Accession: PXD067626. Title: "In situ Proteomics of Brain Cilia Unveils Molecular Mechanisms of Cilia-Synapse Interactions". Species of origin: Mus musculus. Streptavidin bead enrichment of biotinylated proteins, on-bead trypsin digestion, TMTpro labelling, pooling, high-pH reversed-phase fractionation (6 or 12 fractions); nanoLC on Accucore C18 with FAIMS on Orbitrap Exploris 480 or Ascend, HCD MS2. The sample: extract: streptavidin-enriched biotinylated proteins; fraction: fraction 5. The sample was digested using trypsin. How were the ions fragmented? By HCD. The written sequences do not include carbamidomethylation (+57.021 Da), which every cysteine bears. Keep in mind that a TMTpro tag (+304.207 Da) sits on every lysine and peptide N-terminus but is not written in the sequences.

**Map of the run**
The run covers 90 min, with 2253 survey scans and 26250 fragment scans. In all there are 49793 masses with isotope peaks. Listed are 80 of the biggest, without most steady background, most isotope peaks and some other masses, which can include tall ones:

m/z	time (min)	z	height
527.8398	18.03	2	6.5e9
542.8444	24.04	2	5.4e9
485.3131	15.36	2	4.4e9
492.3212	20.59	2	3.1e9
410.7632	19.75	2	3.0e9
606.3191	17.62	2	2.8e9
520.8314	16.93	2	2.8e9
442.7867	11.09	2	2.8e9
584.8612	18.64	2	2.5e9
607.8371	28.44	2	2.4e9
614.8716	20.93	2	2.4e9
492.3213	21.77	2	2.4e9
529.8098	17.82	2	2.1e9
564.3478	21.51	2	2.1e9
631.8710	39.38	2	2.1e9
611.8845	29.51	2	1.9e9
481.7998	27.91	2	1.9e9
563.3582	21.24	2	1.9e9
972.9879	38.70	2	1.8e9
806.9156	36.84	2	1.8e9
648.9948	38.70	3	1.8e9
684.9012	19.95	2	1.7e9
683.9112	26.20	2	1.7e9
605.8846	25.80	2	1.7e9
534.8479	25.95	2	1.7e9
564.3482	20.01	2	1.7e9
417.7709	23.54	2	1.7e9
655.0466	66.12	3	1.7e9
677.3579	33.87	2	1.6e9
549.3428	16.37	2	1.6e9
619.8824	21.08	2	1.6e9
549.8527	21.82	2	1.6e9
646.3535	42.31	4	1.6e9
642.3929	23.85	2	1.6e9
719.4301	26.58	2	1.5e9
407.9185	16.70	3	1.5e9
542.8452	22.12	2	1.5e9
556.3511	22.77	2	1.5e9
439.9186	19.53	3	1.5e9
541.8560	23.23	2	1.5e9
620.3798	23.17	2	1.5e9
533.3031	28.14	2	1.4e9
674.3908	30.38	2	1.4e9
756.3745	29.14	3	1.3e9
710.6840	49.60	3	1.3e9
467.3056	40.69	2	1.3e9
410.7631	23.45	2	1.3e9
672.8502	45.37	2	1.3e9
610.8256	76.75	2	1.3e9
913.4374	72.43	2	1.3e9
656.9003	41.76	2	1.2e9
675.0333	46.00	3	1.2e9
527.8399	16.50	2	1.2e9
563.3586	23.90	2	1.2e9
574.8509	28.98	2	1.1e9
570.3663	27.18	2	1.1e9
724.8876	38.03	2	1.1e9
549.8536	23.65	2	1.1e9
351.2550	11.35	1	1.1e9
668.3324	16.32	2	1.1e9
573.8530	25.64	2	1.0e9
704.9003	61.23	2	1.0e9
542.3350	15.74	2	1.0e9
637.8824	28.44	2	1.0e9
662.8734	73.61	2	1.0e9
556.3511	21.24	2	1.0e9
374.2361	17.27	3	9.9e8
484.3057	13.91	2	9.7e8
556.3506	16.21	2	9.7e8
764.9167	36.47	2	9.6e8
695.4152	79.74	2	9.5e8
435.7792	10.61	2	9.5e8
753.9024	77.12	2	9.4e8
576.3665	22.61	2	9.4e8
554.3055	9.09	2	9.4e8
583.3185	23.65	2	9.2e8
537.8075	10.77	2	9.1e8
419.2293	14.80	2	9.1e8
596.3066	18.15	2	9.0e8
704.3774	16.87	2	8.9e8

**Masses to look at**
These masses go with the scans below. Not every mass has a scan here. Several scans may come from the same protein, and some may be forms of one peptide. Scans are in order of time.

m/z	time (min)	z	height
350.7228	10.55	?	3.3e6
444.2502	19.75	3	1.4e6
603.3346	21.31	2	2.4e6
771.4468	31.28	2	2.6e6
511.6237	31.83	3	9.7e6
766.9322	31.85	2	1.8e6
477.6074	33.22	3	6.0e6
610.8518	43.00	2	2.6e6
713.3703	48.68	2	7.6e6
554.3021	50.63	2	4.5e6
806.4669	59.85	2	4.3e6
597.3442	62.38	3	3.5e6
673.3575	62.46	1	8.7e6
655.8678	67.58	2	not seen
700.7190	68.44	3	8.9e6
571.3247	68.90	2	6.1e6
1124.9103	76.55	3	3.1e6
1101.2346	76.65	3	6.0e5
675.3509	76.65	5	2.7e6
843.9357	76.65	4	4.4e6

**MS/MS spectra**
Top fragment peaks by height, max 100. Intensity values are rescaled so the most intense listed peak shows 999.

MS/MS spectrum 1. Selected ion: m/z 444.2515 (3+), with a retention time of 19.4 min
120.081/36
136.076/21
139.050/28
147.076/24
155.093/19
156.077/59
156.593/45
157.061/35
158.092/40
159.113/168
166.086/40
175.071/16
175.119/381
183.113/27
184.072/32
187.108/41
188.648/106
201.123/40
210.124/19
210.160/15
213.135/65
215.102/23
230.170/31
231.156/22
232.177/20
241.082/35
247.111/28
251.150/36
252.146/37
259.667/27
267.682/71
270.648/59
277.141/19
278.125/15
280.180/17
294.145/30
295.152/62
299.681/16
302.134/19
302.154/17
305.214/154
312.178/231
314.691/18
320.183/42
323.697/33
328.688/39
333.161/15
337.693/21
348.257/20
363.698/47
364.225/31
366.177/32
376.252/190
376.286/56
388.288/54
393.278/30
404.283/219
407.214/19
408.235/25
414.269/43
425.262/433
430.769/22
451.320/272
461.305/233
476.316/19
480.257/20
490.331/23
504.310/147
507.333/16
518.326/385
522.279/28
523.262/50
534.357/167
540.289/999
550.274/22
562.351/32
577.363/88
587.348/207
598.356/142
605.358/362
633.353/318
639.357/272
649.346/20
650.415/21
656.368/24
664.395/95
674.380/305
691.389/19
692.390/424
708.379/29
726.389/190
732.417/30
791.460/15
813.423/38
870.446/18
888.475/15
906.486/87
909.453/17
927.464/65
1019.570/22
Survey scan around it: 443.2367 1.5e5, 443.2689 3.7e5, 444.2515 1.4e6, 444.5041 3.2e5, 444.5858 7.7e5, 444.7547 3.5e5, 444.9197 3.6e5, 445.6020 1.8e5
Best match: VGGSSVDLHR (secure, 99%)
Peak annotations:
| m/z | ion |
|---|---|
| 175.12 | y1 |
| 312.18 | y2 |
| 156.59 | y2^2 |
| 425.26 | y3 |
| 213.14 | y3^2 |
| 540.29 | y4 |
| 270.65 | y4^2 |
| 639.36 | y5 |
| 320.18 | y5^2 |
| 726.39 | y6 |
| 363.70 | y6^2 |
| 813.42 | y7 |
| 407.21 | y7^2 |
| 870.45 | y8 |
| 927.46 | y9 |
| 404.28 | b1 |
| 461.31 | b2 |
| 518.33 | b3 |
| 605.36 | b4 |
| 692.39 | b5 |
| 791.46 | b6 |
| 906.49 | b7 |
| 1019.57 | b8 |
| 158.09 | y1-NH3 |
| 295.15 | y2-NH3 |
| 408.24 | y3-NH3 |
| 522.28 | y4-H2O |
| 523.26 | y4-NH3 |
| 708.38 | y6-H2O |
| 909.45 | y9-H2O |
| 587.35 | b4-H2O |
| 674.38 | b5-H2O |
| 888.48 | b7-H2O |
| 376.29 | a1 |
| 490.33 | a3 |
| 577.36 | a4 |
| 664.40 | a5 |
| 147.08 | int SS-CO |
| 157.06 | int SS-H2O |
| 159.11 | int SV-CO |
| 175.07 | int SS |
| 187.11 | int SV |
| 215.10 | int VD |
| 251.15 | int LH |
| 302.13 | int SVD |
| 366.18 | int DLH |
| 305.21 | intact tag |

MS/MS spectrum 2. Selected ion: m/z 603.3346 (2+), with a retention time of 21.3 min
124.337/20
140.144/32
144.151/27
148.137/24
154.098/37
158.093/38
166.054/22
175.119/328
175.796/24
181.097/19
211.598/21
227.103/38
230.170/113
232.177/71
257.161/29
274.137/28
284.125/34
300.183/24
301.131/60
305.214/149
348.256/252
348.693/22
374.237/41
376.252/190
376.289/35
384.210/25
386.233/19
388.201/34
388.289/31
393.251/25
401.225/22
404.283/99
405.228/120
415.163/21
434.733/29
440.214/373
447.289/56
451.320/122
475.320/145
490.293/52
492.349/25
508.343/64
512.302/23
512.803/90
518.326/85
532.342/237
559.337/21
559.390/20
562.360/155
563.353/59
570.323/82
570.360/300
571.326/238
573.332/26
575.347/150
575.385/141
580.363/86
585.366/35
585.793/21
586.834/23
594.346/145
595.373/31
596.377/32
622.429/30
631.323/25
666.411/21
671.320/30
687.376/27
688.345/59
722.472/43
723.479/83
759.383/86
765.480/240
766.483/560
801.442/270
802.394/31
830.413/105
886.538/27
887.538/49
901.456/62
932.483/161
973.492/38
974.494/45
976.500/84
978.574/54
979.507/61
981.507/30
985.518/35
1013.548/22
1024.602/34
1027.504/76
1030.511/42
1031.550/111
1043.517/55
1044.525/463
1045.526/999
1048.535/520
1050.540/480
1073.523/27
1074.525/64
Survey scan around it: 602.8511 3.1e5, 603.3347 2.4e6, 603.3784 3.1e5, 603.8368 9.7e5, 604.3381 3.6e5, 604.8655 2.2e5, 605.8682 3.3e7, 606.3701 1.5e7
Best match: AAAGPEMVR (secure, 99%)
Peak annotations:
| m/z | ion |
|---|---|
| 175.12 | y1 |
| 405.23 | y3 |
| 631.32 | y5 |
| 688.35 | y6 |
| 759.38 | y7 |
| 830.41 | y8 |
| 376.25 | b1 |
| 447.29 | b2 |
| 518.33 | b3 |
| 575.35 | b4 |
| 801.44 | b6 |
| 932.48 | b7 |
| 1031.55 | b8 |
| 158.09 | y1-NH3 |
| 257.16 | y2-NH3 |
| 388.20 | y3-NH3 |
| 671.32 | y6-NH3 |
| 1013.55 | b8-H2O |
| 348.26 | a1 |
| 284.13 | int GPE |
| 415.16 | int GPEM |
| 305.21 | intact tag |

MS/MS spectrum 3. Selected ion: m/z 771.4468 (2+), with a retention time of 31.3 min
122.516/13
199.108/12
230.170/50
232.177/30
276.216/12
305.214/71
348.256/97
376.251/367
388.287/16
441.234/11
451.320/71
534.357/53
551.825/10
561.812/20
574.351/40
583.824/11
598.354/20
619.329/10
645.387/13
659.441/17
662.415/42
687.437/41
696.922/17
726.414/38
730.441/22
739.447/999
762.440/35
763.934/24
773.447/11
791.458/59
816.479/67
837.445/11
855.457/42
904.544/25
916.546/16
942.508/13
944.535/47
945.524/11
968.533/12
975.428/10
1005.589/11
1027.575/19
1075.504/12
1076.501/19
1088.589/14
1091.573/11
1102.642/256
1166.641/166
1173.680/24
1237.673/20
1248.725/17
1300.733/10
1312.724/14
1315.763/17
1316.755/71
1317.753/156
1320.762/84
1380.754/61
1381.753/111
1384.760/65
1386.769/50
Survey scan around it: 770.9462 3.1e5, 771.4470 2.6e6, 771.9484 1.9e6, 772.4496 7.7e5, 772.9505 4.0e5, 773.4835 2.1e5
Best match: APTIEQM[Oxidation]K (secure, 99%)
Peak annotations:
| m/z | ion |
|---|---|
| 451.32 | y1 |
| 598.35 | y2 |
| 726.41 | y3 |
| 855.46 | y4 |
| 968.53 | y5 |
| 1166.64 | y7 |
| 583.82 | y7^2 |
| 376.25 | b1 |
| 574.35 | b3 |
| 687.44 | b4 |
| 816.48 | b5 |
| 944.54 | b6 |
| 1091.57 | b7 |
| 534.36 | y2-CH4SO |
| 662.42 | y3-CH4SO |
| 791.46 | y4-CH4SO |
| 837.45 | y4-H2O |
| 904.54 | y5-CH4SO |
| 1005.59 | y6-CH4SO |
| 1102.64 | y7-CH4SO |
| 551.83 | y7-CH4SO^2 |
| 1027.58 | b7-CH4SO |
| 348.26 | a1 |
| 659.44 | a4 |
| 916.55 | a6 |
| 739.45 | prec-CH4SO^2 |
| 762.44 | prec-H2O^2 |
| 441.23 | int PTIE |
| 305.21 | intact tag |

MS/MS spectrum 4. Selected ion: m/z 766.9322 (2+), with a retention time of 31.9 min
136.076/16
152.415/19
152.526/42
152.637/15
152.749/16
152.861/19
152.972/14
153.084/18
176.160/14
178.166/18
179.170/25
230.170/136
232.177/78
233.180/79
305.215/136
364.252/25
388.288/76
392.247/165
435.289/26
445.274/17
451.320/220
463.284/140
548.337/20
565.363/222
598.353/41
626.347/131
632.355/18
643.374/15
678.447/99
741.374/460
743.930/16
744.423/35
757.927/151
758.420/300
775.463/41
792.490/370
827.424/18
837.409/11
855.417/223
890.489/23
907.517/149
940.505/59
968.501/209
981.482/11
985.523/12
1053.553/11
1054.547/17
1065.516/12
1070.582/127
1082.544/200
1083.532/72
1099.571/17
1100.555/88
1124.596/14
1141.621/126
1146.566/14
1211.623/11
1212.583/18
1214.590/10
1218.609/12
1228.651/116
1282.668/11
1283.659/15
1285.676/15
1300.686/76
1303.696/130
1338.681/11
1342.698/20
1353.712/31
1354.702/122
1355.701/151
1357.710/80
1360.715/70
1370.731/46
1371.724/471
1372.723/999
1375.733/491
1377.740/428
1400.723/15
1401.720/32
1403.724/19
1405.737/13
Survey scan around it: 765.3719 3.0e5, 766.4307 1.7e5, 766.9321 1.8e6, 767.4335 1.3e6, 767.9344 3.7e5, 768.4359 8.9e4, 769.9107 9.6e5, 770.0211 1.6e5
Best match: SAYDNLNK (secure, 99%)
Peak annotations:
| m/z | ion |
|---|---|
| 451.32 | y1 |
| 565.36 | y2 |
| 678.45 | y3 |
| 792.49 | y4 |
| 907.52 | y5 |
| 1070.58 | y6 |
| 1141.62 | y7 |
| 392.25 | b1 |
| 463.28 | b2 |
| 626.35 | b3 |
| 741.37 | b4 |
| 855.42 | b5 |
| 968.50 | b6 |
| 1082.54 | b7 |
| 548.34 | y2-NH3 |
| 775.46 | y4-NH3 |
| 890.49 | y5-NH3 |
| 1053.55 | y6-NH3 |
| 1124.60 | y7-NH3 |
| 445.27 | b2-H2O |
| 837.41 | b5-H2O |
| 1065.52 | b7-NH3 |
| 364.25 | a1 |
| 435.29 | a2 |
| 598.35 | a3 |
| 827.42 | a5 |
| 940.51 | a6 |
| 1054.55 | a7 |
| 757.93 | prec-H2O^2 |
| 758.42 | prec-NH3^2 |
| 136.08 | immonium Y |
| 305.22 | intact tag |

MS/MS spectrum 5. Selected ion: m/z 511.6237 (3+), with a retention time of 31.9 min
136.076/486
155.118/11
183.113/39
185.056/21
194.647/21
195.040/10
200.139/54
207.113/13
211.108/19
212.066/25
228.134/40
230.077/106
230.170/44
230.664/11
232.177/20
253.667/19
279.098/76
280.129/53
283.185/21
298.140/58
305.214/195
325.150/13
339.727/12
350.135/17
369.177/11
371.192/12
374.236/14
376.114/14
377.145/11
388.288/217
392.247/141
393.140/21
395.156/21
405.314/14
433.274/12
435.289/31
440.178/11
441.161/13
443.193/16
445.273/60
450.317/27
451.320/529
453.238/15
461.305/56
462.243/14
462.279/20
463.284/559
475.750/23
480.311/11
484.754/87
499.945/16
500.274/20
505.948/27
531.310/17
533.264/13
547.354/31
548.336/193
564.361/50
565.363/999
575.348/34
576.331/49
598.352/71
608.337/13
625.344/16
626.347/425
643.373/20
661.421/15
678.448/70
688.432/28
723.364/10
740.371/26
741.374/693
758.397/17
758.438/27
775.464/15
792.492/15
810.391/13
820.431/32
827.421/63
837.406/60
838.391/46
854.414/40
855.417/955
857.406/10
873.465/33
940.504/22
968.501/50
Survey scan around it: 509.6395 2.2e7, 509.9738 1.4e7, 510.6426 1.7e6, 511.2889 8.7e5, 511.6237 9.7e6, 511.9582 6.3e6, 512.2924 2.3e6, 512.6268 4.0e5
The same neutral mass as scan 4, at another charge and at about the same time. Shared peaks include scan 4's b3, b4, b5, b6, y1, y2, y3 and y4.
Best match: SAYDNLNK (secure, 99%)
Peak annotations:
| m/z | ion |
|---|---|
| 451.32 | y1 |
| 565.36 | y2 |
| 283.19 | y2^2 |
| 678.45 | y3 |
| 339.73 | y3^2 |
| 792.49 | y4 |
| 392.25 | b1 |
| 463.28 | b2 |
| 626.35 | b3 |
| 741.37 | b4 |
| 855.42 | b5 |
| 968.50 | b6 |
| 547.35 | y2-H2O |
| 548.34 | y2-NH3 |
| 661.42 | y3-NH3 |
| 775.46 | y4-NH3 |
| 445.27 | b2-H2O |
| 608.34 | b3-H2O |
| 723.36 | b4-H2O |
| 837.41 | b5-H2O |
| 838.39 | b5-NH3 |
| 435.29 | a2 |
| 598.35 | a3 |
| 827.42 | a5 |
| 940.50 | a6 |
| 505.95 | prec-NH3^3 |
| 200.14 | int NL-CO |
| 228.13 | int NL |
| 230.08 | int DN |
| 279.10 | int YD |
| 350.14 | int AYD |
| 393.14 | int YDN |
| 136.08 | immonium Y |
| 305.21 | intact tag |

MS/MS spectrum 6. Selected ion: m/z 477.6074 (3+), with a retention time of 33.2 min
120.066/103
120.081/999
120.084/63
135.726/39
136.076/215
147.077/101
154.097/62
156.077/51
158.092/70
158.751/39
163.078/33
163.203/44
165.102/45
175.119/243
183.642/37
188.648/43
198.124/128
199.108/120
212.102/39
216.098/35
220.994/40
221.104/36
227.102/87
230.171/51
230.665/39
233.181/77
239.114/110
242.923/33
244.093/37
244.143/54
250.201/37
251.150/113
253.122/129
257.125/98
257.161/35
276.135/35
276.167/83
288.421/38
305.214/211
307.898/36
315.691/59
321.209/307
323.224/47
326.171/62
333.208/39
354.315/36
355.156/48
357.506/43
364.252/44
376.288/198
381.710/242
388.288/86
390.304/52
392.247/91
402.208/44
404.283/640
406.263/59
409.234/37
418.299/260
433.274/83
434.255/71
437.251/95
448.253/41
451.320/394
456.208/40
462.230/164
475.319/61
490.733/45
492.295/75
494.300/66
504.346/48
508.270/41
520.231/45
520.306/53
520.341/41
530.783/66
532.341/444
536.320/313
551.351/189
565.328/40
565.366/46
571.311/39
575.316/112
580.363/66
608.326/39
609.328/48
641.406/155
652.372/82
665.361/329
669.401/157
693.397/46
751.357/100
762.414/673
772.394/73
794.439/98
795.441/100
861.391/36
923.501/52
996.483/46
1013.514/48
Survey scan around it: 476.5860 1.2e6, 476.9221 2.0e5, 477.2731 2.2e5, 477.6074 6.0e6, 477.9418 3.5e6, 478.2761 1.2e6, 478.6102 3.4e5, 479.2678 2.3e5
Best match: LNHPEVYVR (secure, 99%)
Peak annotations:
| m/z | ion |
|---|---|
| 175.12 | y1 |
| 437.25 | y3 |
| 536.32 | y4 |
| 665.36 | y5 |
| 762.41 | y6 |
| 381.71 | y6^2 |
| 1013.51 | y8 |
| 418.30 | b1 |
| 532.34 | b2 |
| 669.40 | b3 |
| 448.25 | b5^2 |
| 158.09 | y1-NH3 |
| 257.16 | y2-NH3 |
| 996.48 | y8-NH3 |
| 652.37 | b3-NH3 |
| 390.30 | a1 |
| 504.35 | a2 |
| 641.41 | a3 |
| 326.17 | int PEV |
| 136.08 | immonium Y |
| 305.21 | intact tag |

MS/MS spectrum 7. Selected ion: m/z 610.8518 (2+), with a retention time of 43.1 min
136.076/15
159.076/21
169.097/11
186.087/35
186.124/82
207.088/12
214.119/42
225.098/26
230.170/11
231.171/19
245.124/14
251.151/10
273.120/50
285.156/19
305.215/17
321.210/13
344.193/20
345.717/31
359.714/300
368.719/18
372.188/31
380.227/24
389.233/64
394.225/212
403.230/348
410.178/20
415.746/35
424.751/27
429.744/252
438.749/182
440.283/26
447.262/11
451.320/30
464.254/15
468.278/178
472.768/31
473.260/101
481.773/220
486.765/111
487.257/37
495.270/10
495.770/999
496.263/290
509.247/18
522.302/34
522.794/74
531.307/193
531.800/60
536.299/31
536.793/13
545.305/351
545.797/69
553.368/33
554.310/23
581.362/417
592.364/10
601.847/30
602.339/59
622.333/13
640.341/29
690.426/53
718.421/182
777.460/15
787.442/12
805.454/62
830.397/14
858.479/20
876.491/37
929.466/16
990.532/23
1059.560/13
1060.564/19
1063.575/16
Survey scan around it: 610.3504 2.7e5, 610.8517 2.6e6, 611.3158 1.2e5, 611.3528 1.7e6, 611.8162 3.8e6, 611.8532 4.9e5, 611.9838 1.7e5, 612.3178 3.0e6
Best match: YIHSANVL (secure, 99%)
Peak annotations:
| m/z | ion |
|---|---|
| 231.17 | y2 |
| 640.34 | y6 |
| 468.28 | b1 |
| 581.36 | b2 |
| 718.42 | b3 |
| 805.45 | b4 |
| 403.23 | b4^2 |
| 876.49 | b5 |
| 438.75 | b5^2 |
| 990.53 | b6 |
| 495.77 | b6^2 |
| 545.31 | b7^2 |
| 622.33 | y6-H2O |
| 787.44 | b4-H2O |
| 394.23 | b4-H2O^2 |
| 858.48 | b5-H2O |
| 429.74 | b5-H2O^2 |
| 486.77 | b6-H2O^2 |
| 487.26 | b6-NH3^2 |
| 536.30 | b7-H2O^2 |
| 536.79 | b7-NH3^2 |
| 440.28 | a1 |
| 553.37 | a2 |
| 690.43 | a3 |
| 777.46 | a4 |
| 601.85 | prec-H2O^2 |
| 602.34 | prec-NH3^2 |
| 159.08 | int SA |
| 186.09 | int AN |
| 186.12 | int NV-CO |
| 207.09 | int HS-H2O |
| 214.12 | int NV |
| 225.10 | int HS |
| 251.15 | int IH |
| 273.12 | int SAN |
| 285.16 | int ANV |
| 372.19 | int SANV |
| 410.18 | int HSAN |
| 136.08 | immonium Y |
| 305.22 | intact tag |

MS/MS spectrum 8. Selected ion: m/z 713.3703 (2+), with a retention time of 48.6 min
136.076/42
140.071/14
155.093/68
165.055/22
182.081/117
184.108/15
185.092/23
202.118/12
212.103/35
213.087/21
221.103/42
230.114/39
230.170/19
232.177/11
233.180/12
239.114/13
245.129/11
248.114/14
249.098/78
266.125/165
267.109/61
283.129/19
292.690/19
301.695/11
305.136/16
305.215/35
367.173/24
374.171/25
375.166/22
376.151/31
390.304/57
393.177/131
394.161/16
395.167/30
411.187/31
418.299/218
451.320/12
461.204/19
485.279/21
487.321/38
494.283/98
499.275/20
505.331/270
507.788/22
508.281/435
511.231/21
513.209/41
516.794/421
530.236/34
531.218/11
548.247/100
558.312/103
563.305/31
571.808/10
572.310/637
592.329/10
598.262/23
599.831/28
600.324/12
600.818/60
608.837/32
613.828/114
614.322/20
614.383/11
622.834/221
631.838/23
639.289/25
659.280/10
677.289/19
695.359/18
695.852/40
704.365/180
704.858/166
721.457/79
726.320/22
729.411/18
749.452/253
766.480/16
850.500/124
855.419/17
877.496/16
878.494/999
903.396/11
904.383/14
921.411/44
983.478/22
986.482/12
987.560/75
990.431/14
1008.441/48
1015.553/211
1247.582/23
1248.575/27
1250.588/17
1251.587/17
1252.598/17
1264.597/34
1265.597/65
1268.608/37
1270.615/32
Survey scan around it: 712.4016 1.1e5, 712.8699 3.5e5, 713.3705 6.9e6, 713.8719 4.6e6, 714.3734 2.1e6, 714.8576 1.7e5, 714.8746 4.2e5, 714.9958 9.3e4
Best match: ISPFEHQTY (secure, 99%)
Peak annotations:
| m/z | ion |
|---|---|
| 182.08 | y1 |
| 283.13 | y2 |
| 411.19 | y3 |
| 548.25 | y4 |
| 677.29 | y5 |
| 921.41 | y7 |
| 461.20 | y7^2 |
| 1008.44 | y8 |
| 418.30 | b1 |
| 505.33 | b2 |
| 749.45 | b4 |
| 878.49 | b5 |
| 1015.55 | b6 |
| 508.28 | b6^2 |
| 572.31 | b7^2 |
| 622.83 | b8^2 |
| 393.18 | y3-H2O |
| 394.16 | y3-NH3 |
| 530.24 | y4-H2O |
| 531.22 | y4-NH3 |
| 659.28 | y5-H2O |
| 903.40 | y7-H2O |
| 904.38 | y7-NH3 |
| 990.43 | y8-H2O |
| 487.32 | b2-H2O |
| 499.28 | b6-H2O^2 |
| 563.31 | b7-H2O^2 |
| 613.83 | b8-H2O^2 |
| 614.32 | b8-NH3^2 |
| 390.30 | a1 |
| 721.46 | a4 |
| 850.50 | a5 |
| 987.56 | a6 |
| 704.37 | prec-H2O^2 |
| 704.86 | prec-NH3^2 |
| 185.09 | int SP |
| 202.12 | int QT-CO |
| 212.10 | int QT-H2O |
| 230.11 | int QT |
| 239.11 | int EH-CO |
| 245.13 | int PF |
| 249.10 | int EH-H2O |
| 266.13 | int HQ |
| 267.11 | int EH |
| 367.17 | int HQT |
| 374.17 | int PFE |
| 395.17 | int EHQ |
| 511.23 | int PFEH |
| 639.29 | int PFEHQ |
| 136.08 | immonium Y |
| 305.22 | intact tag |

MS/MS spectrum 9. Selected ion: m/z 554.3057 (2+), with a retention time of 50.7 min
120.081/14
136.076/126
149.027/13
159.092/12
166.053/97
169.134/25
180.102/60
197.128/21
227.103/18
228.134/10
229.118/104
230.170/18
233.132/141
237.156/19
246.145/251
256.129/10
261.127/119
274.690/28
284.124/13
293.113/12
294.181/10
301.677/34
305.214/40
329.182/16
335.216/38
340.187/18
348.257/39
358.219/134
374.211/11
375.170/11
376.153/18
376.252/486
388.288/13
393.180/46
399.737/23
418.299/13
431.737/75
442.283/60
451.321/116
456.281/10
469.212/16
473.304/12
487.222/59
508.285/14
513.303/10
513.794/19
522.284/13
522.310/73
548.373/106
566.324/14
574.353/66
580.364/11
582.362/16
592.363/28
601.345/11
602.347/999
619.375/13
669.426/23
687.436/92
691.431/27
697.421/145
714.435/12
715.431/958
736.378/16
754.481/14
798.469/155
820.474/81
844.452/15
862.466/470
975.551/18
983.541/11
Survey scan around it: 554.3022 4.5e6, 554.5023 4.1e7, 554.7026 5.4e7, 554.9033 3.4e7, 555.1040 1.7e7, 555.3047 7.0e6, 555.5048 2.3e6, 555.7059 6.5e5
Best match: APEIM[Oxidation]LN (secure, 99%)
Peak annotations:
| m/z | ion |
|---|---|
| 246.15 | y2 |
| 393.18 | y3 |
| 376.25 | b1 |
| 473.30 | b2 |
| 602.35 | b3 |
| 715.43 | b4 |
| 862.47 | b5 |
| 975.55 | b6 |
| 228.13 | y2-H2O |
| 229.12 | y2-NH3 |
| 329.18 | y3-CH4SO |
| 375.17 | y3-H2O |
| 376.15 | y3-NH3 |
| 697.42 | b4-H2O |
| 798.47 | b5-CH4SO |
| 844.45 | b5-H2O |
| 348.26 | a1 |
| 574.35 | a3 |
| 687.44 | a4 |
| 522.31 | prec-CH4SO^2 |
| 227.10 | int PE |
| 233.13 | int IM[Oxidation]-CO |
| 261.13 | int IM[Oxidation] |
| 340.19 | int PEI |
| 374.21 | int IM[Oxidation]L |
| 487.22 | int PEIM[Oxidation] |
| 305.21 | intact tag |

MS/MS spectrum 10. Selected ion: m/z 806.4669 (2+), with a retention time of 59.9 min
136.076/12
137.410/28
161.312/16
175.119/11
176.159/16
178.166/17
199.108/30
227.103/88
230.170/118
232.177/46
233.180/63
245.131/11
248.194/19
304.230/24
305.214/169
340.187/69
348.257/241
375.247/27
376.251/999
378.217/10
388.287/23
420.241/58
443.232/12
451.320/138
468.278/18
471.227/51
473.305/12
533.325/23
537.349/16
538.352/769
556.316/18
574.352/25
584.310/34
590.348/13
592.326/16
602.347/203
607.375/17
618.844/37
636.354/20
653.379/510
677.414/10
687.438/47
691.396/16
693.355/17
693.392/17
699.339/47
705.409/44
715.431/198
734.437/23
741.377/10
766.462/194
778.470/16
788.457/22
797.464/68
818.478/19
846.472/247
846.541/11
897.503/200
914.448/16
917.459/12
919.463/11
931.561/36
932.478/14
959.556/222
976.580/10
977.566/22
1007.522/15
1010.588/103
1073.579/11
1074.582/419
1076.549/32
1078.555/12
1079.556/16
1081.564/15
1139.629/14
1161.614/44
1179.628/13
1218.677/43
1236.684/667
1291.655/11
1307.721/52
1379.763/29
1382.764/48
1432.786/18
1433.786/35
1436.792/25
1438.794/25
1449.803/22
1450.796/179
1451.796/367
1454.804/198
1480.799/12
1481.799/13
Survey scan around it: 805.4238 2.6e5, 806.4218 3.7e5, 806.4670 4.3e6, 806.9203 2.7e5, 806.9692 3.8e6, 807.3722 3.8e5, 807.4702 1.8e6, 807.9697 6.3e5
Relative to scan 9, this peptide measures about 504.32 Da heavier. The peaks in common include scan 9's b1, b2, b3 and b4. Shifted by that mass: scan 9's y3 to 897.50 (y5 here).
Best match: APEIMLN[Deamidated]SK (secure, 99%)
Peak annotations:
| m/z | ion |
|---|---|
| 451.32 | y1 |
| 538.35 | y2 |
| 653.38 | y3 |
| 766.46 | y4 |
| 897.50 | y5 |
| 1010.59 | y6 |
| 1139.63 | y7 |
| 1236.68 | y8 |
| 618.84 | y8^2 |
| 376.25 | b1 |
| 473.31 | b2 |
| 602.35 | b3 |
| 715.43 | b4 |
| 846.47 | b5 |
| 959.56 | b6 |
| 1074.58 | b7 |
| 1161.61 | b8 |
| 636.35 | y3-NH3 |
| 1218.68 | y8-H2O |
| 348.26 | a1 |
| 574.35 | a3 |
| 687.44 | a4 |
| 818.48 | a5 |
| 931.56 | a6 |
| 797.46 | prec-H2O^2 |
| 199.11 | int PE-CO |
| 227.10 | int PE |
| 245.13 | int IM |
| 340.19 | int PEI |
| 471.23 | int PEIM |
| 584.31 | int PEIML |
| 699.34 | int PEIMLN[Deamidated] |
| 305.21 | intact tag |

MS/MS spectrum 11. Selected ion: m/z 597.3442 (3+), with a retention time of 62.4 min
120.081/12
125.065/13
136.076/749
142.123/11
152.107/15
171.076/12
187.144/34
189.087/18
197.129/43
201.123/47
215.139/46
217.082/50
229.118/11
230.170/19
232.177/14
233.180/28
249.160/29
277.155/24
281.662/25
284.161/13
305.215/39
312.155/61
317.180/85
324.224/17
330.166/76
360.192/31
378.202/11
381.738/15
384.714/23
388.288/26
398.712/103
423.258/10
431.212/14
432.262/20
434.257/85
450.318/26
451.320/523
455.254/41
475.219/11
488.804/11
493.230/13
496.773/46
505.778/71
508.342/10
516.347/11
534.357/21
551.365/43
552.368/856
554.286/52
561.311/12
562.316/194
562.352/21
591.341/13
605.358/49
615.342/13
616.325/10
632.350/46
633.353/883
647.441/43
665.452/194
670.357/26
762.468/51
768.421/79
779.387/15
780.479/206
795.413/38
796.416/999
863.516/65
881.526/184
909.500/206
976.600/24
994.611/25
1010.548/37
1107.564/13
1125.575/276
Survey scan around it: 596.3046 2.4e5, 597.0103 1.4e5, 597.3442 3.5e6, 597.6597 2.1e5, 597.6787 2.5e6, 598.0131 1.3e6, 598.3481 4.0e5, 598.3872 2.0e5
Best match: EQAYLTDLTK (secure, 99%)
Peak annotations:
| m/z | ion |
|---|---|
| 451.32 | y1 |
| 552.37 | y2 |
| 665.45 | y3 |
| 780.48 | y4 |
| 881.53 | y5 |
| 994.61 | y6 |
| 434.26 | b1 |
| 562.32 | b2 |
| 633.35 | b3 |
| 796.42 | b4 |
| 909.50 | b5 |
| 1010.55 | b6 |
| 1125.58 | b7 |
| 534.36 | y2-H2O |
| 647.44 | y3-H2O |
| 324.22 | y3-H2O^2 |
| 762.47 | y4-H2O |
| 381.74 | y4-H2O^2 |
| 863.52 | y5-H2O |
| 432.26 | y5-H2O^2 |
| 976.60 | y6-H2O |
| 488.80 | y6-H2O^2 |
| 615.34 | b3-H2O |
| 616.33 | b3-NH3 |
| 779.39 | b4-NH3 |
| 1107.56 | b7-H2O |
| 605.36 | a3 |
| 768.42 | a4 |
| 591.34 | prec-H2O^3 |
| 187.14 | int LT-CO |
| 189.09 | int TD-CO |
| 197.13 | int LT-H2O |
| 201.12 | int DL-CO |
| 215.14 | int LT |
| 217.08 | int TD |
| 229.12 | int DL |
| 249.16 | int YL-CO |
| 277.16 | int YL |
| 312.16 | int LTD-H2O |
| 330.17 | int LTD |
| 360.19 | int YLT-H2O |
| 378.20 | int YLT |
| 431.21 | int TDLT |
| 493.23 | int YLTD |
| 136.08 | immonium Y |
| 305.22 | intact tag |

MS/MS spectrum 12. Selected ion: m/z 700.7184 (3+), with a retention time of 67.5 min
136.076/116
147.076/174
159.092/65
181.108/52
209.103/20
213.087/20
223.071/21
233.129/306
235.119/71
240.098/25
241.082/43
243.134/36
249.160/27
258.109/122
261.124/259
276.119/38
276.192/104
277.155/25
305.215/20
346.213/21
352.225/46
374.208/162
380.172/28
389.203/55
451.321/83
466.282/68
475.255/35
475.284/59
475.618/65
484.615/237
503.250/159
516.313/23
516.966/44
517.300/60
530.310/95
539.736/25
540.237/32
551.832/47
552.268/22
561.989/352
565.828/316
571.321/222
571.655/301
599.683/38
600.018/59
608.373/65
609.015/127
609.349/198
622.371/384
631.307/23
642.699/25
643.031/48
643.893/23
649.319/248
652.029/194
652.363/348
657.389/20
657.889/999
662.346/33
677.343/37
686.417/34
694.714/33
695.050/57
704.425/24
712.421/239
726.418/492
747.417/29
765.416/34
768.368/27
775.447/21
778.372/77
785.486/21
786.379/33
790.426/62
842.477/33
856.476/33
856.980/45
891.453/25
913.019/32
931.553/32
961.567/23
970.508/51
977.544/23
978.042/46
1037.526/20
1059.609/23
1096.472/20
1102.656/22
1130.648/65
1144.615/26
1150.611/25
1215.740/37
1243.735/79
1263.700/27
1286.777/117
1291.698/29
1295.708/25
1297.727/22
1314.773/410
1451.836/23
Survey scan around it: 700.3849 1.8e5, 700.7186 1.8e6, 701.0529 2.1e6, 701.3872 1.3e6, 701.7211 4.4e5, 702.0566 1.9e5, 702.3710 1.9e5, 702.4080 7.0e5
Best match: RIEVEQALAHPYLEQ (secure, 99%)
Peak annotations:
| m/z | ion |
|---|---|
| 147.08 | y1 |
| 276.12 | y2 |
| 389.20 | y3 |
| 552.27 | y4 |
| 649.32 | y5 |
| 786.38 | y6 |
| 970.51 | y8 |
| 352.23 | b3^2 |
| 931.55 | b5 |
| 466.28 | b5^2 |
| 1059.61 | b6 |
| 530.31 | b6^2 |
| 1130.65 | b7 |
| 565.83 | b7^2 |
| 1243.74 | b8 |
| 622.37 | b8^2 |
| 1314.77 | b9 |
| 657.89 | b9^2 |
| 1451.84 | b10 |
| 726.42 | b10^2 |
| 856.48 | b12^2 |
| 913.02 | b13^2 |
| 977.54 | b14^2 |
| 258.11 | y2-H2O |
| 631.31 | y5-H2O |
| 768.37 | y6-H2O |
| 686.42 | b3-NH3 |
| 785.49 | b4-NH3 |
| 1102.66 | a7 |
| 1215.74 | a8 |
| 1286.78 | a9 |
| 694.71 | prec-H2O^3 |
| 695.05 | prec-NH3^3 |
| 181.11 | int AH-CO |
| 209.10 | int AH |
| 233.13 | int PY-CO |
| 235.12 | int HP |
| 243.13 | int IE |
| 249.16 | int YL-CO |
| 261.12 | int PY |
| 277.16 | int YL |
| 374.21 | int PYL |
| 503.25 | int PYLE |
| 136.08 | immonium Y |
| 305.22 | intact tag |
| 856.98 | b12^2 13C |
| 978.04 | b14^2 13C |

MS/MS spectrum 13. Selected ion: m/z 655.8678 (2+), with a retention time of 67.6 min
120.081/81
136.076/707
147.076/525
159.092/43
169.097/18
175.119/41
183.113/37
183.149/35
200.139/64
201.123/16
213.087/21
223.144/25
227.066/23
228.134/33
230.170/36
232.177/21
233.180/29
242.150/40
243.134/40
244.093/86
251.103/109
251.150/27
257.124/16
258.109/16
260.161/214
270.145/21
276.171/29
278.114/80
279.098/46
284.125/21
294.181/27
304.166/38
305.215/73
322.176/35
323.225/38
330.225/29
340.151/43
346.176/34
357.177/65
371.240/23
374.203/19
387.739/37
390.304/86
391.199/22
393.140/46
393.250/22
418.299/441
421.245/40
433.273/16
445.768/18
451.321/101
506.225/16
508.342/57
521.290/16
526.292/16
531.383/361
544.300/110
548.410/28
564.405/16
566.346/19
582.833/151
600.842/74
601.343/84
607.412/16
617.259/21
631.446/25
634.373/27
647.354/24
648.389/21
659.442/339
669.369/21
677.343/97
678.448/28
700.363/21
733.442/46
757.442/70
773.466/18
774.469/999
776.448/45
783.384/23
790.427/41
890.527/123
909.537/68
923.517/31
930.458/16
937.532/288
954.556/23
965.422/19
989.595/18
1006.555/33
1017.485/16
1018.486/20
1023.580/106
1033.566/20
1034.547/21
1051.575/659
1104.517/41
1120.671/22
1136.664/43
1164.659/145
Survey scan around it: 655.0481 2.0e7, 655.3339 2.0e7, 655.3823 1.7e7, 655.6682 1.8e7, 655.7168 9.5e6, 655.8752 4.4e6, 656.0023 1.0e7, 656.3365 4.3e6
Best match: ILQDYNLQ (secure, 99%)
Peak annotations:
| m/z | ion |
|---|---|
| 147.08 | y1 |
| 260.16 | y2 |
| 374.20 | y3 |
| 418.30 | b1 |
| 531.38 | b2 |
| 659.44 | b3 |
| 774.47 | b4 |
| 937.53 | b5 |
| 1051.58 | b6 |
| 1164.66 | b7 |
| 242.15 | y2-H2O |
| 243.13 | y2-NH3 |
| 357.18 | y3-NH3 |
| 757.44 | b4-NH3 |
| 1033.57 | b6-H2O |
| 1034.55 | b6-NH3 |
| 390.30 | a1 |
| 631.45 | a3 |
| 909.54 | a5 |
| 1023.58 | a6 |
| 1136.66 | a7 |
| 647.35 | prec-NH3^2 |
| 200.14 | int NL-CO |
| 228.13 | int NL |
| 244.09 | int QD |
| 251.10 | int DY-CO |
| 278.11 | int YN |
| 279.10 | int DY |
| 391.20 | int YNL |
| 393.14 | int DYN |
| 506.23 | int DYNL |
| 136.08 | immonium Y |
| 305.22 | intact tag |

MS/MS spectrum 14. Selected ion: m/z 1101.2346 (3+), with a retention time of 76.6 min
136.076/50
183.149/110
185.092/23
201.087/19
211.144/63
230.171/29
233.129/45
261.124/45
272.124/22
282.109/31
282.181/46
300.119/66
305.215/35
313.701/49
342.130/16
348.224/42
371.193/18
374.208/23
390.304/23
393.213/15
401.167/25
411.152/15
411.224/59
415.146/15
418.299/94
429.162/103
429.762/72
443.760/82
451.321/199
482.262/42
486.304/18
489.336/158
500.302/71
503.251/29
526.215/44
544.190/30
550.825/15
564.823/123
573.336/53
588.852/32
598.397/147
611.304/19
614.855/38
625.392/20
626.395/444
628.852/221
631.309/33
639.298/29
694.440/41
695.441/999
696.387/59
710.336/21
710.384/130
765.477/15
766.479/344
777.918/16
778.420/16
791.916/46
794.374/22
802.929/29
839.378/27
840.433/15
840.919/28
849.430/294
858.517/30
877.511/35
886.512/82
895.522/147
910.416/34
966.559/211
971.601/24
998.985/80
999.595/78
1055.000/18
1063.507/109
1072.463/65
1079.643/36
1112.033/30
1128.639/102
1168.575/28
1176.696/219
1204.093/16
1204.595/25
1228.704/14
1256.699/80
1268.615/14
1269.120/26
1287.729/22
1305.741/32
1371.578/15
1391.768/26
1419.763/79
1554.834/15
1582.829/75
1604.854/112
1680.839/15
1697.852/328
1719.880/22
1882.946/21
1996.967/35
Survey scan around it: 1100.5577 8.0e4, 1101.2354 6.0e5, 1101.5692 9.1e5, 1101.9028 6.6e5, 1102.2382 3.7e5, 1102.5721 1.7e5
Best match: LAHPYLEQYYDPSDEPIAEAPFK (secure, 99%)
Peak annotations:
| m/z | ion |
|---|---|
| 451.32 | y1 |
| 695.44 | y3 |
| 348.22 | y3^2 |
| 766.48 | y4 |
| 895.52 | y5 |
| 966.56 | y6 |
| 1079.64 | y7 |
| 1176.70 | y8 |
| 588.85 | y8^2 |
| 1305.74 | y9 |
| 1604.85 | y12 |
| 802.93 | y12^2 |
| 1719.88 | y13 |
| 1882.95 | y14 |
| 418.30 | b1 |
| 489.34 | b2 |
| 626.40 | b3 |
| 313.70 | b3^2 |
| 886.51 | b5 |
| 443.76 | b5^2 |
| 999.60 | b6 |
| 500.30 | b6^2 |
| 1128.64 | b7 |
| 564.82 | b7^2 |
| 1256.70 | b8 |
| 628.85 | b8^2 |
| 1419.76 | b9 |
| 710.38 | b9^2 |
| 1582.83 | b10 |
| 791.92 | b10^2 |
| 1697.85 | b11 |
| 849.43 | b11^2 |
| 1996.97 | b14 |
| 998.99 | b14^2 |
| 1063.51 | b15^2 |
| 1112.03 | b16^2 |
| 1168.58 | b17^2 |
| 1204.09 | b18^2 |
| 1268.62 | b19^2 |
| 877.51 | y5-H2O |
| 1287.73 | y9-H2O |
| 1680.84 | b11-NH3 |
| 840.92 | b11-NH3^2 |
| 1055.00 | b15-NH3^2 |
| 390.30 | a1 |
| 858.52 | a5 |
| 971.60 | a6 |
| 1228.70 | a8 |
| 1391.77 | a9 |
| 1554.83 | a10 |
| 183.15 | int PI-CO |
| 185.09 | int PS |
| 201.09 | int AE |
| 211.14 | int PI |
| 233.13 | int PY-CO |
| 261.12 | int PY |
| 272.12 | int AEA |
| 282.11 | int DPS-H2O |
| 282.18 | int PIA |
| 300.12 | int DPS |
| 342.13 | int DEP |
| 371.19 | int LEQ |
| 374.21 | int PYL |
| 411.22 | int EPIA |
| 415.15 | int DPSD |
| 429.16 | int PSDE |
| 482.26 | int PIAEA |
| 503.25 | int PYLE |
| 526.22 | int PSDEP |
| 631.31 | int PYLEQ |
| 639.30 | int PSDEPI |
| 794.37 | int PYLEQY |
| 136.08 | immonium Y |
| 305.22 | intact tag |
| 1204.60 | b18^2 13C |
| 1269.12 | b19^2 13C |

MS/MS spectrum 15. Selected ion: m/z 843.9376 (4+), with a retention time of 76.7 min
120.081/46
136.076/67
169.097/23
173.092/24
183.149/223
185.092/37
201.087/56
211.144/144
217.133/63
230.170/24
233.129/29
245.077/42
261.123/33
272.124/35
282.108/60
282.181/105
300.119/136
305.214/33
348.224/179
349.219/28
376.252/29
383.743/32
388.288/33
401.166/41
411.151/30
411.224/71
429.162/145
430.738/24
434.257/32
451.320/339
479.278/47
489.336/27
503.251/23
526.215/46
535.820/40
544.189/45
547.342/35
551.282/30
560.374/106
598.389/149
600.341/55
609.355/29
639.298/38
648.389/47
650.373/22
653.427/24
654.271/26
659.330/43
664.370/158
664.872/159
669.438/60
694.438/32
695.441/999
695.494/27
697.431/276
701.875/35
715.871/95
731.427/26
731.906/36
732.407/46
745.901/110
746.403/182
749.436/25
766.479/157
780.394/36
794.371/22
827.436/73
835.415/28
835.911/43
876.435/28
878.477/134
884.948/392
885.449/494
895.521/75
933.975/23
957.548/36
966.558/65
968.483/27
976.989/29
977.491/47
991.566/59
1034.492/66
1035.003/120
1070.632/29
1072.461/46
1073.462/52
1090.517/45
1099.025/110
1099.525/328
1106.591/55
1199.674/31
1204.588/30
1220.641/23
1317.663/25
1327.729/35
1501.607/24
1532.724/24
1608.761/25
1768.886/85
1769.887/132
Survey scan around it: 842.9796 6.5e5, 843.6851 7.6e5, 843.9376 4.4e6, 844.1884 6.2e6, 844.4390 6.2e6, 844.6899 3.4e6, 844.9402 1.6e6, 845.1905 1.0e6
Compared with scan 14, this peptide measures about 71.04 Da heavier. The peaks in common include scan 14's y1, y3, y3^2, y4, y5 and y6. Shifted by that mass, divided by the ion's charge: that scan's b1 to 489.34 (b2 here), b2 to 560.37 (b3 here), b3 to 697.43 (b4 here), b3^2 to 349.22 (b4^2 here), b5 to 957.55 (b6 here).
Best match: ALAHPYLEQYYDPSDEPIAEAPFK (secure, 99%)
Peak annotations:
| m/z | ion |
|---|---|
| 451.32 | y1 |
| 598.39 | y2 |
| 695.44 | y3 |
| 348.22 | y3^2 |
| 766.48 | y4 |
| 383.74 | y4^2 |
| 895.52 | y5 |
| 966.56 | y6 |
| 376.25 | b1 |
| 489.34 | b2 |
| 560.37 | b3 |
| 697.43 | b4 |
| 349.22 | b4^2 |
| 957.55 | b6 |
| 479.28 | b6^2 |
| 1070.63 | b7 |
| 535.82 | b7^2 |
| 1199.67 | b8 |
| 600.34 | b8^2 |
| 1327.73 | b9 |
| 664.37 | b9^2 |
| 745.90 | b10^2 |
| 827.44 | b11^2 |
| 1768.89 | b12 |
| 884.95 | b12^2 |
| 976.99 | b14^2 |
| 1099.03 | b16^2 |
| 701.88 | y10-H2O^2 |
| 876.44 | b12-NH3^2 |
| 968.48 | b14-NH3^2 |
| 1090.52 | b16-NH3^2 |
| 669.44 | a4 |
| 169.10 | int AP |
| 173.09 | int AE-CO |
| 183.15 | int PI-CO |
| 185.09 | int PS |
| 201.09 | int AE |
| 211.14 | int PI |
| 233.13 | int PY-CO |
| 245.08 | int DE |
| 261.12 | int PY |
| 272.12 | int AEA |
| 282.11 | int DPS-H2O |
| 282.18 | int PIA |
| 300.12 | int DPS |
| 411.22 | int EPIA |
| 429.16 | int PSDE |
| 503.25 | int PYLE |
| 526.22 | int PSDEP |
| 639.30 | int PSDEPI |
| 794.37 | int PYLEQY |
| 120.08 | immonium F |
| 136.08 | immonium Y |
| 305.21 | intact tag |
| 664.87 | b9^2 13C |
| 746.40 | b10^2 13C |
| 885.45 | b12^2 13C |
| 977.49 | b14^2 13C |
| 1769.89 | b12 13C |

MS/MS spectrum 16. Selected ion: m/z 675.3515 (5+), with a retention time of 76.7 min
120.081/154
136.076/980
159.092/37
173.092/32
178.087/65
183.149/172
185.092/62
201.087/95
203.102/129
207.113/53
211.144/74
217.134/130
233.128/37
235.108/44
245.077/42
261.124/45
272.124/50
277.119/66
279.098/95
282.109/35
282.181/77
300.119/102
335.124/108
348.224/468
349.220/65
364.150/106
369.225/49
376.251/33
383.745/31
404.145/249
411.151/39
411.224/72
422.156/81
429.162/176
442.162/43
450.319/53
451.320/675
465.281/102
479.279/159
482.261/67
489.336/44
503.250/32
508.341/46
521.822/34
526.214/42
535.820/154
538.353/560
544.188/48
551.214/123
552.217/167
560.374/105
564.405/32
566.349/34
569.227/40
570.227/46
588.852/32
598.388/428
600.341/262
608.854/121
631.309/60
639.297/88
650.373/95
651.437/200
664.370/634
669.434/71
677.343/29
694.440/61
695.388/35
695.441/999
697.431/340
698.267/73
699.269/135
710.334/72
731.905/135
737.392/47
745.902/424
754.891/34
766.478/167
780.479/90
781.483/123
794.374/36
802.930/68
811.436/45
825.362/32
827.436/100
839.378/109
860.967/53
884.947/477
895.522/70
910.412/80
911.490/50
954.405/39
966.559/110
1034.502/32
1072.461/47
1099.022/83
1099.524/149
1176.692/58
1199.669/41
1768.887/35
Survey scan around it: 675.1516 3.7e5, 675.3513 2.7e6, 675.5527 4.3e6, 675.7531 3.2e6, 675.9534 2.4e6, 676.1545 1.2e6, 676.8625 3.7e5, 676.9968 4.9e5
The same neutral mass as scan 15, in a different charge state and at about the same time. Shared peaks include scan 15's y1, y2, y3, y3^2, y4, y4^2, y5 and y6.
Best match: ALAHPYLEQYYDPSDEPIAEAPFK (secure, 99%)
Peak annotations:
| m/z | ion |
|---|---|
| 451.32 | y1 |
| 598.39 | y2 |
| 695.44 | y3 |
| 348.22 | y3^2 |
| 766.48 | y4 |
| 383.75 | y4^2 |
| 895.52 | y5 |
| 966.56 | y6 |
| 1176.69 | y8 |
| 588.85 | y8^2 |
| 802.93 | y12^2 |
| 376.25 | b1 |
| 489.34 | b2 |
| 560.37 | b3 |
| 697.43 | b4 |
| 349.22 | b4^2 |
| 479.28 | b6^2 |
| 535.82 | b7^2 |
| 1199.67 | b8 |
| 600.34 | b8^2 |
| 664.37 | b9^2 |
| 745.90 | b10^2 |
| 827.44 | b11^2 |
| 1768.89 | b12 |
| 884.95 | b12^2 |
| 1034.50 | b15^2 |
| 1099.02 | b16^2 |
| 737.39 | b10-NH3^2 |
| 669.43 | a4 |
| 173.09 | int AE-CO |
| 183.15 | int PI-CO |
| 185.09 | int PS |
| 201.09 | int AE |
| 211.14 | int PI |
| 233.13 | int PY-CO |
| 245.08 | int DE |
| 261.12 | int PY |
| 272.12 | int AEA |
| 279.10 | int YD |
| 282.11 | int DPS-H2O |
| 282.18 | int PIA |
| 300.12 | int DPS |
| 411.22 | int EPIA |
| 429.16 | int PSDE |
| 442.16 | int YYD |
| 482.26 | int PIAEA |
| 503.25 | int PYLE |
| 526.21 | int PSDEP |
| 631.31 | int PYLEQ |
| 639.30 | int PSDEPI |
| 794.37 | int PYLEQY |
| 120.08 | immonium F |
| 136.08 | immonium Y |
| 1099.52 | b16^2 13C |

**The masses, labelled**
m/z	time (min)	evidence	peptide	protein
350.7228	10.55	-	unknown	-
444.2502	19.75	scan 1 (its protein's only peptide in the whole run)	VGGSSVDLHR	Ctnnd1 (rests on one peptide)
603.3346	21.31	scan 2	AAAGPEMVR	Mapk1
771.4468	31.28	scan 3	APTIEQM[Oxidation]K	Mapk1
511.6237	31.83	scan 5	SAYDNLNK	Mapk1
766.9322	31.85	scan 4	SAYDNLNK	Mapk1
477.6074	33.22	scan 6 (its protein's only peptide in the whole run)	LNHPEVYVR	Smg1 (rests on one peptide)
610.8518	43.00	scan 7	YIHSANVL	Mapk1 (or a close relative)
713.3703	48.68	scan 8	ISPFEHQTY	Mapk1 (or a close relative)
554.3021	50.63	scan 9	APEIM[Oxidation]LN	Mapk1 (or a close relative)
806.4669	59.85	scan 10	APEIMLN[Deamidated]SK	Mapk1 (or a close relative)
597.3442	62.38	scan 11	EQAYLTDLTK	Tubgcp6
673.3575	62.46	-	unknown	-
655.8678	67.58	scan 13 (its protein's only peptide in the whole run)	ILQDYNLQ	Vps41 (rests on one peptide)
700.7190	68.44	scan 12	RIEVEQALAHPYLEQ	Mapk1
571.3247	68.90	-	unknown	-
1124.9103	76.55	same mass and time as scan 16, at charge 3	ALAHPYLEQYYDPSDEPIAEAPFK	Mapk1
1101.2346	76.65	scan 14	LAHPYLEQYYDPSDEPIAEAPFK	Mapk1
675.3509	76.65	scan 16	ALAHPYLEQYYDPSDEPIAEAPFK	Mapk1
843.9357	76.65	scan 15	ALAHPYLEQYYDPSDEPIAEAPFK	Mapk1

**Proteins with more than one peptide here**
- Scans 2, 3, 4, 5, 7, 8, 9, 10, 12, 14, 15 and 16: 10 peptides of Mitogen-activated protein kinase 1 (Mapk1, P63085). These scans cover residues 5-13, 39-46, 54-62, 90-97, 137-144, 193-201 and 299-328 of its 358 residues. 4 of the peptides could also come from a close relative.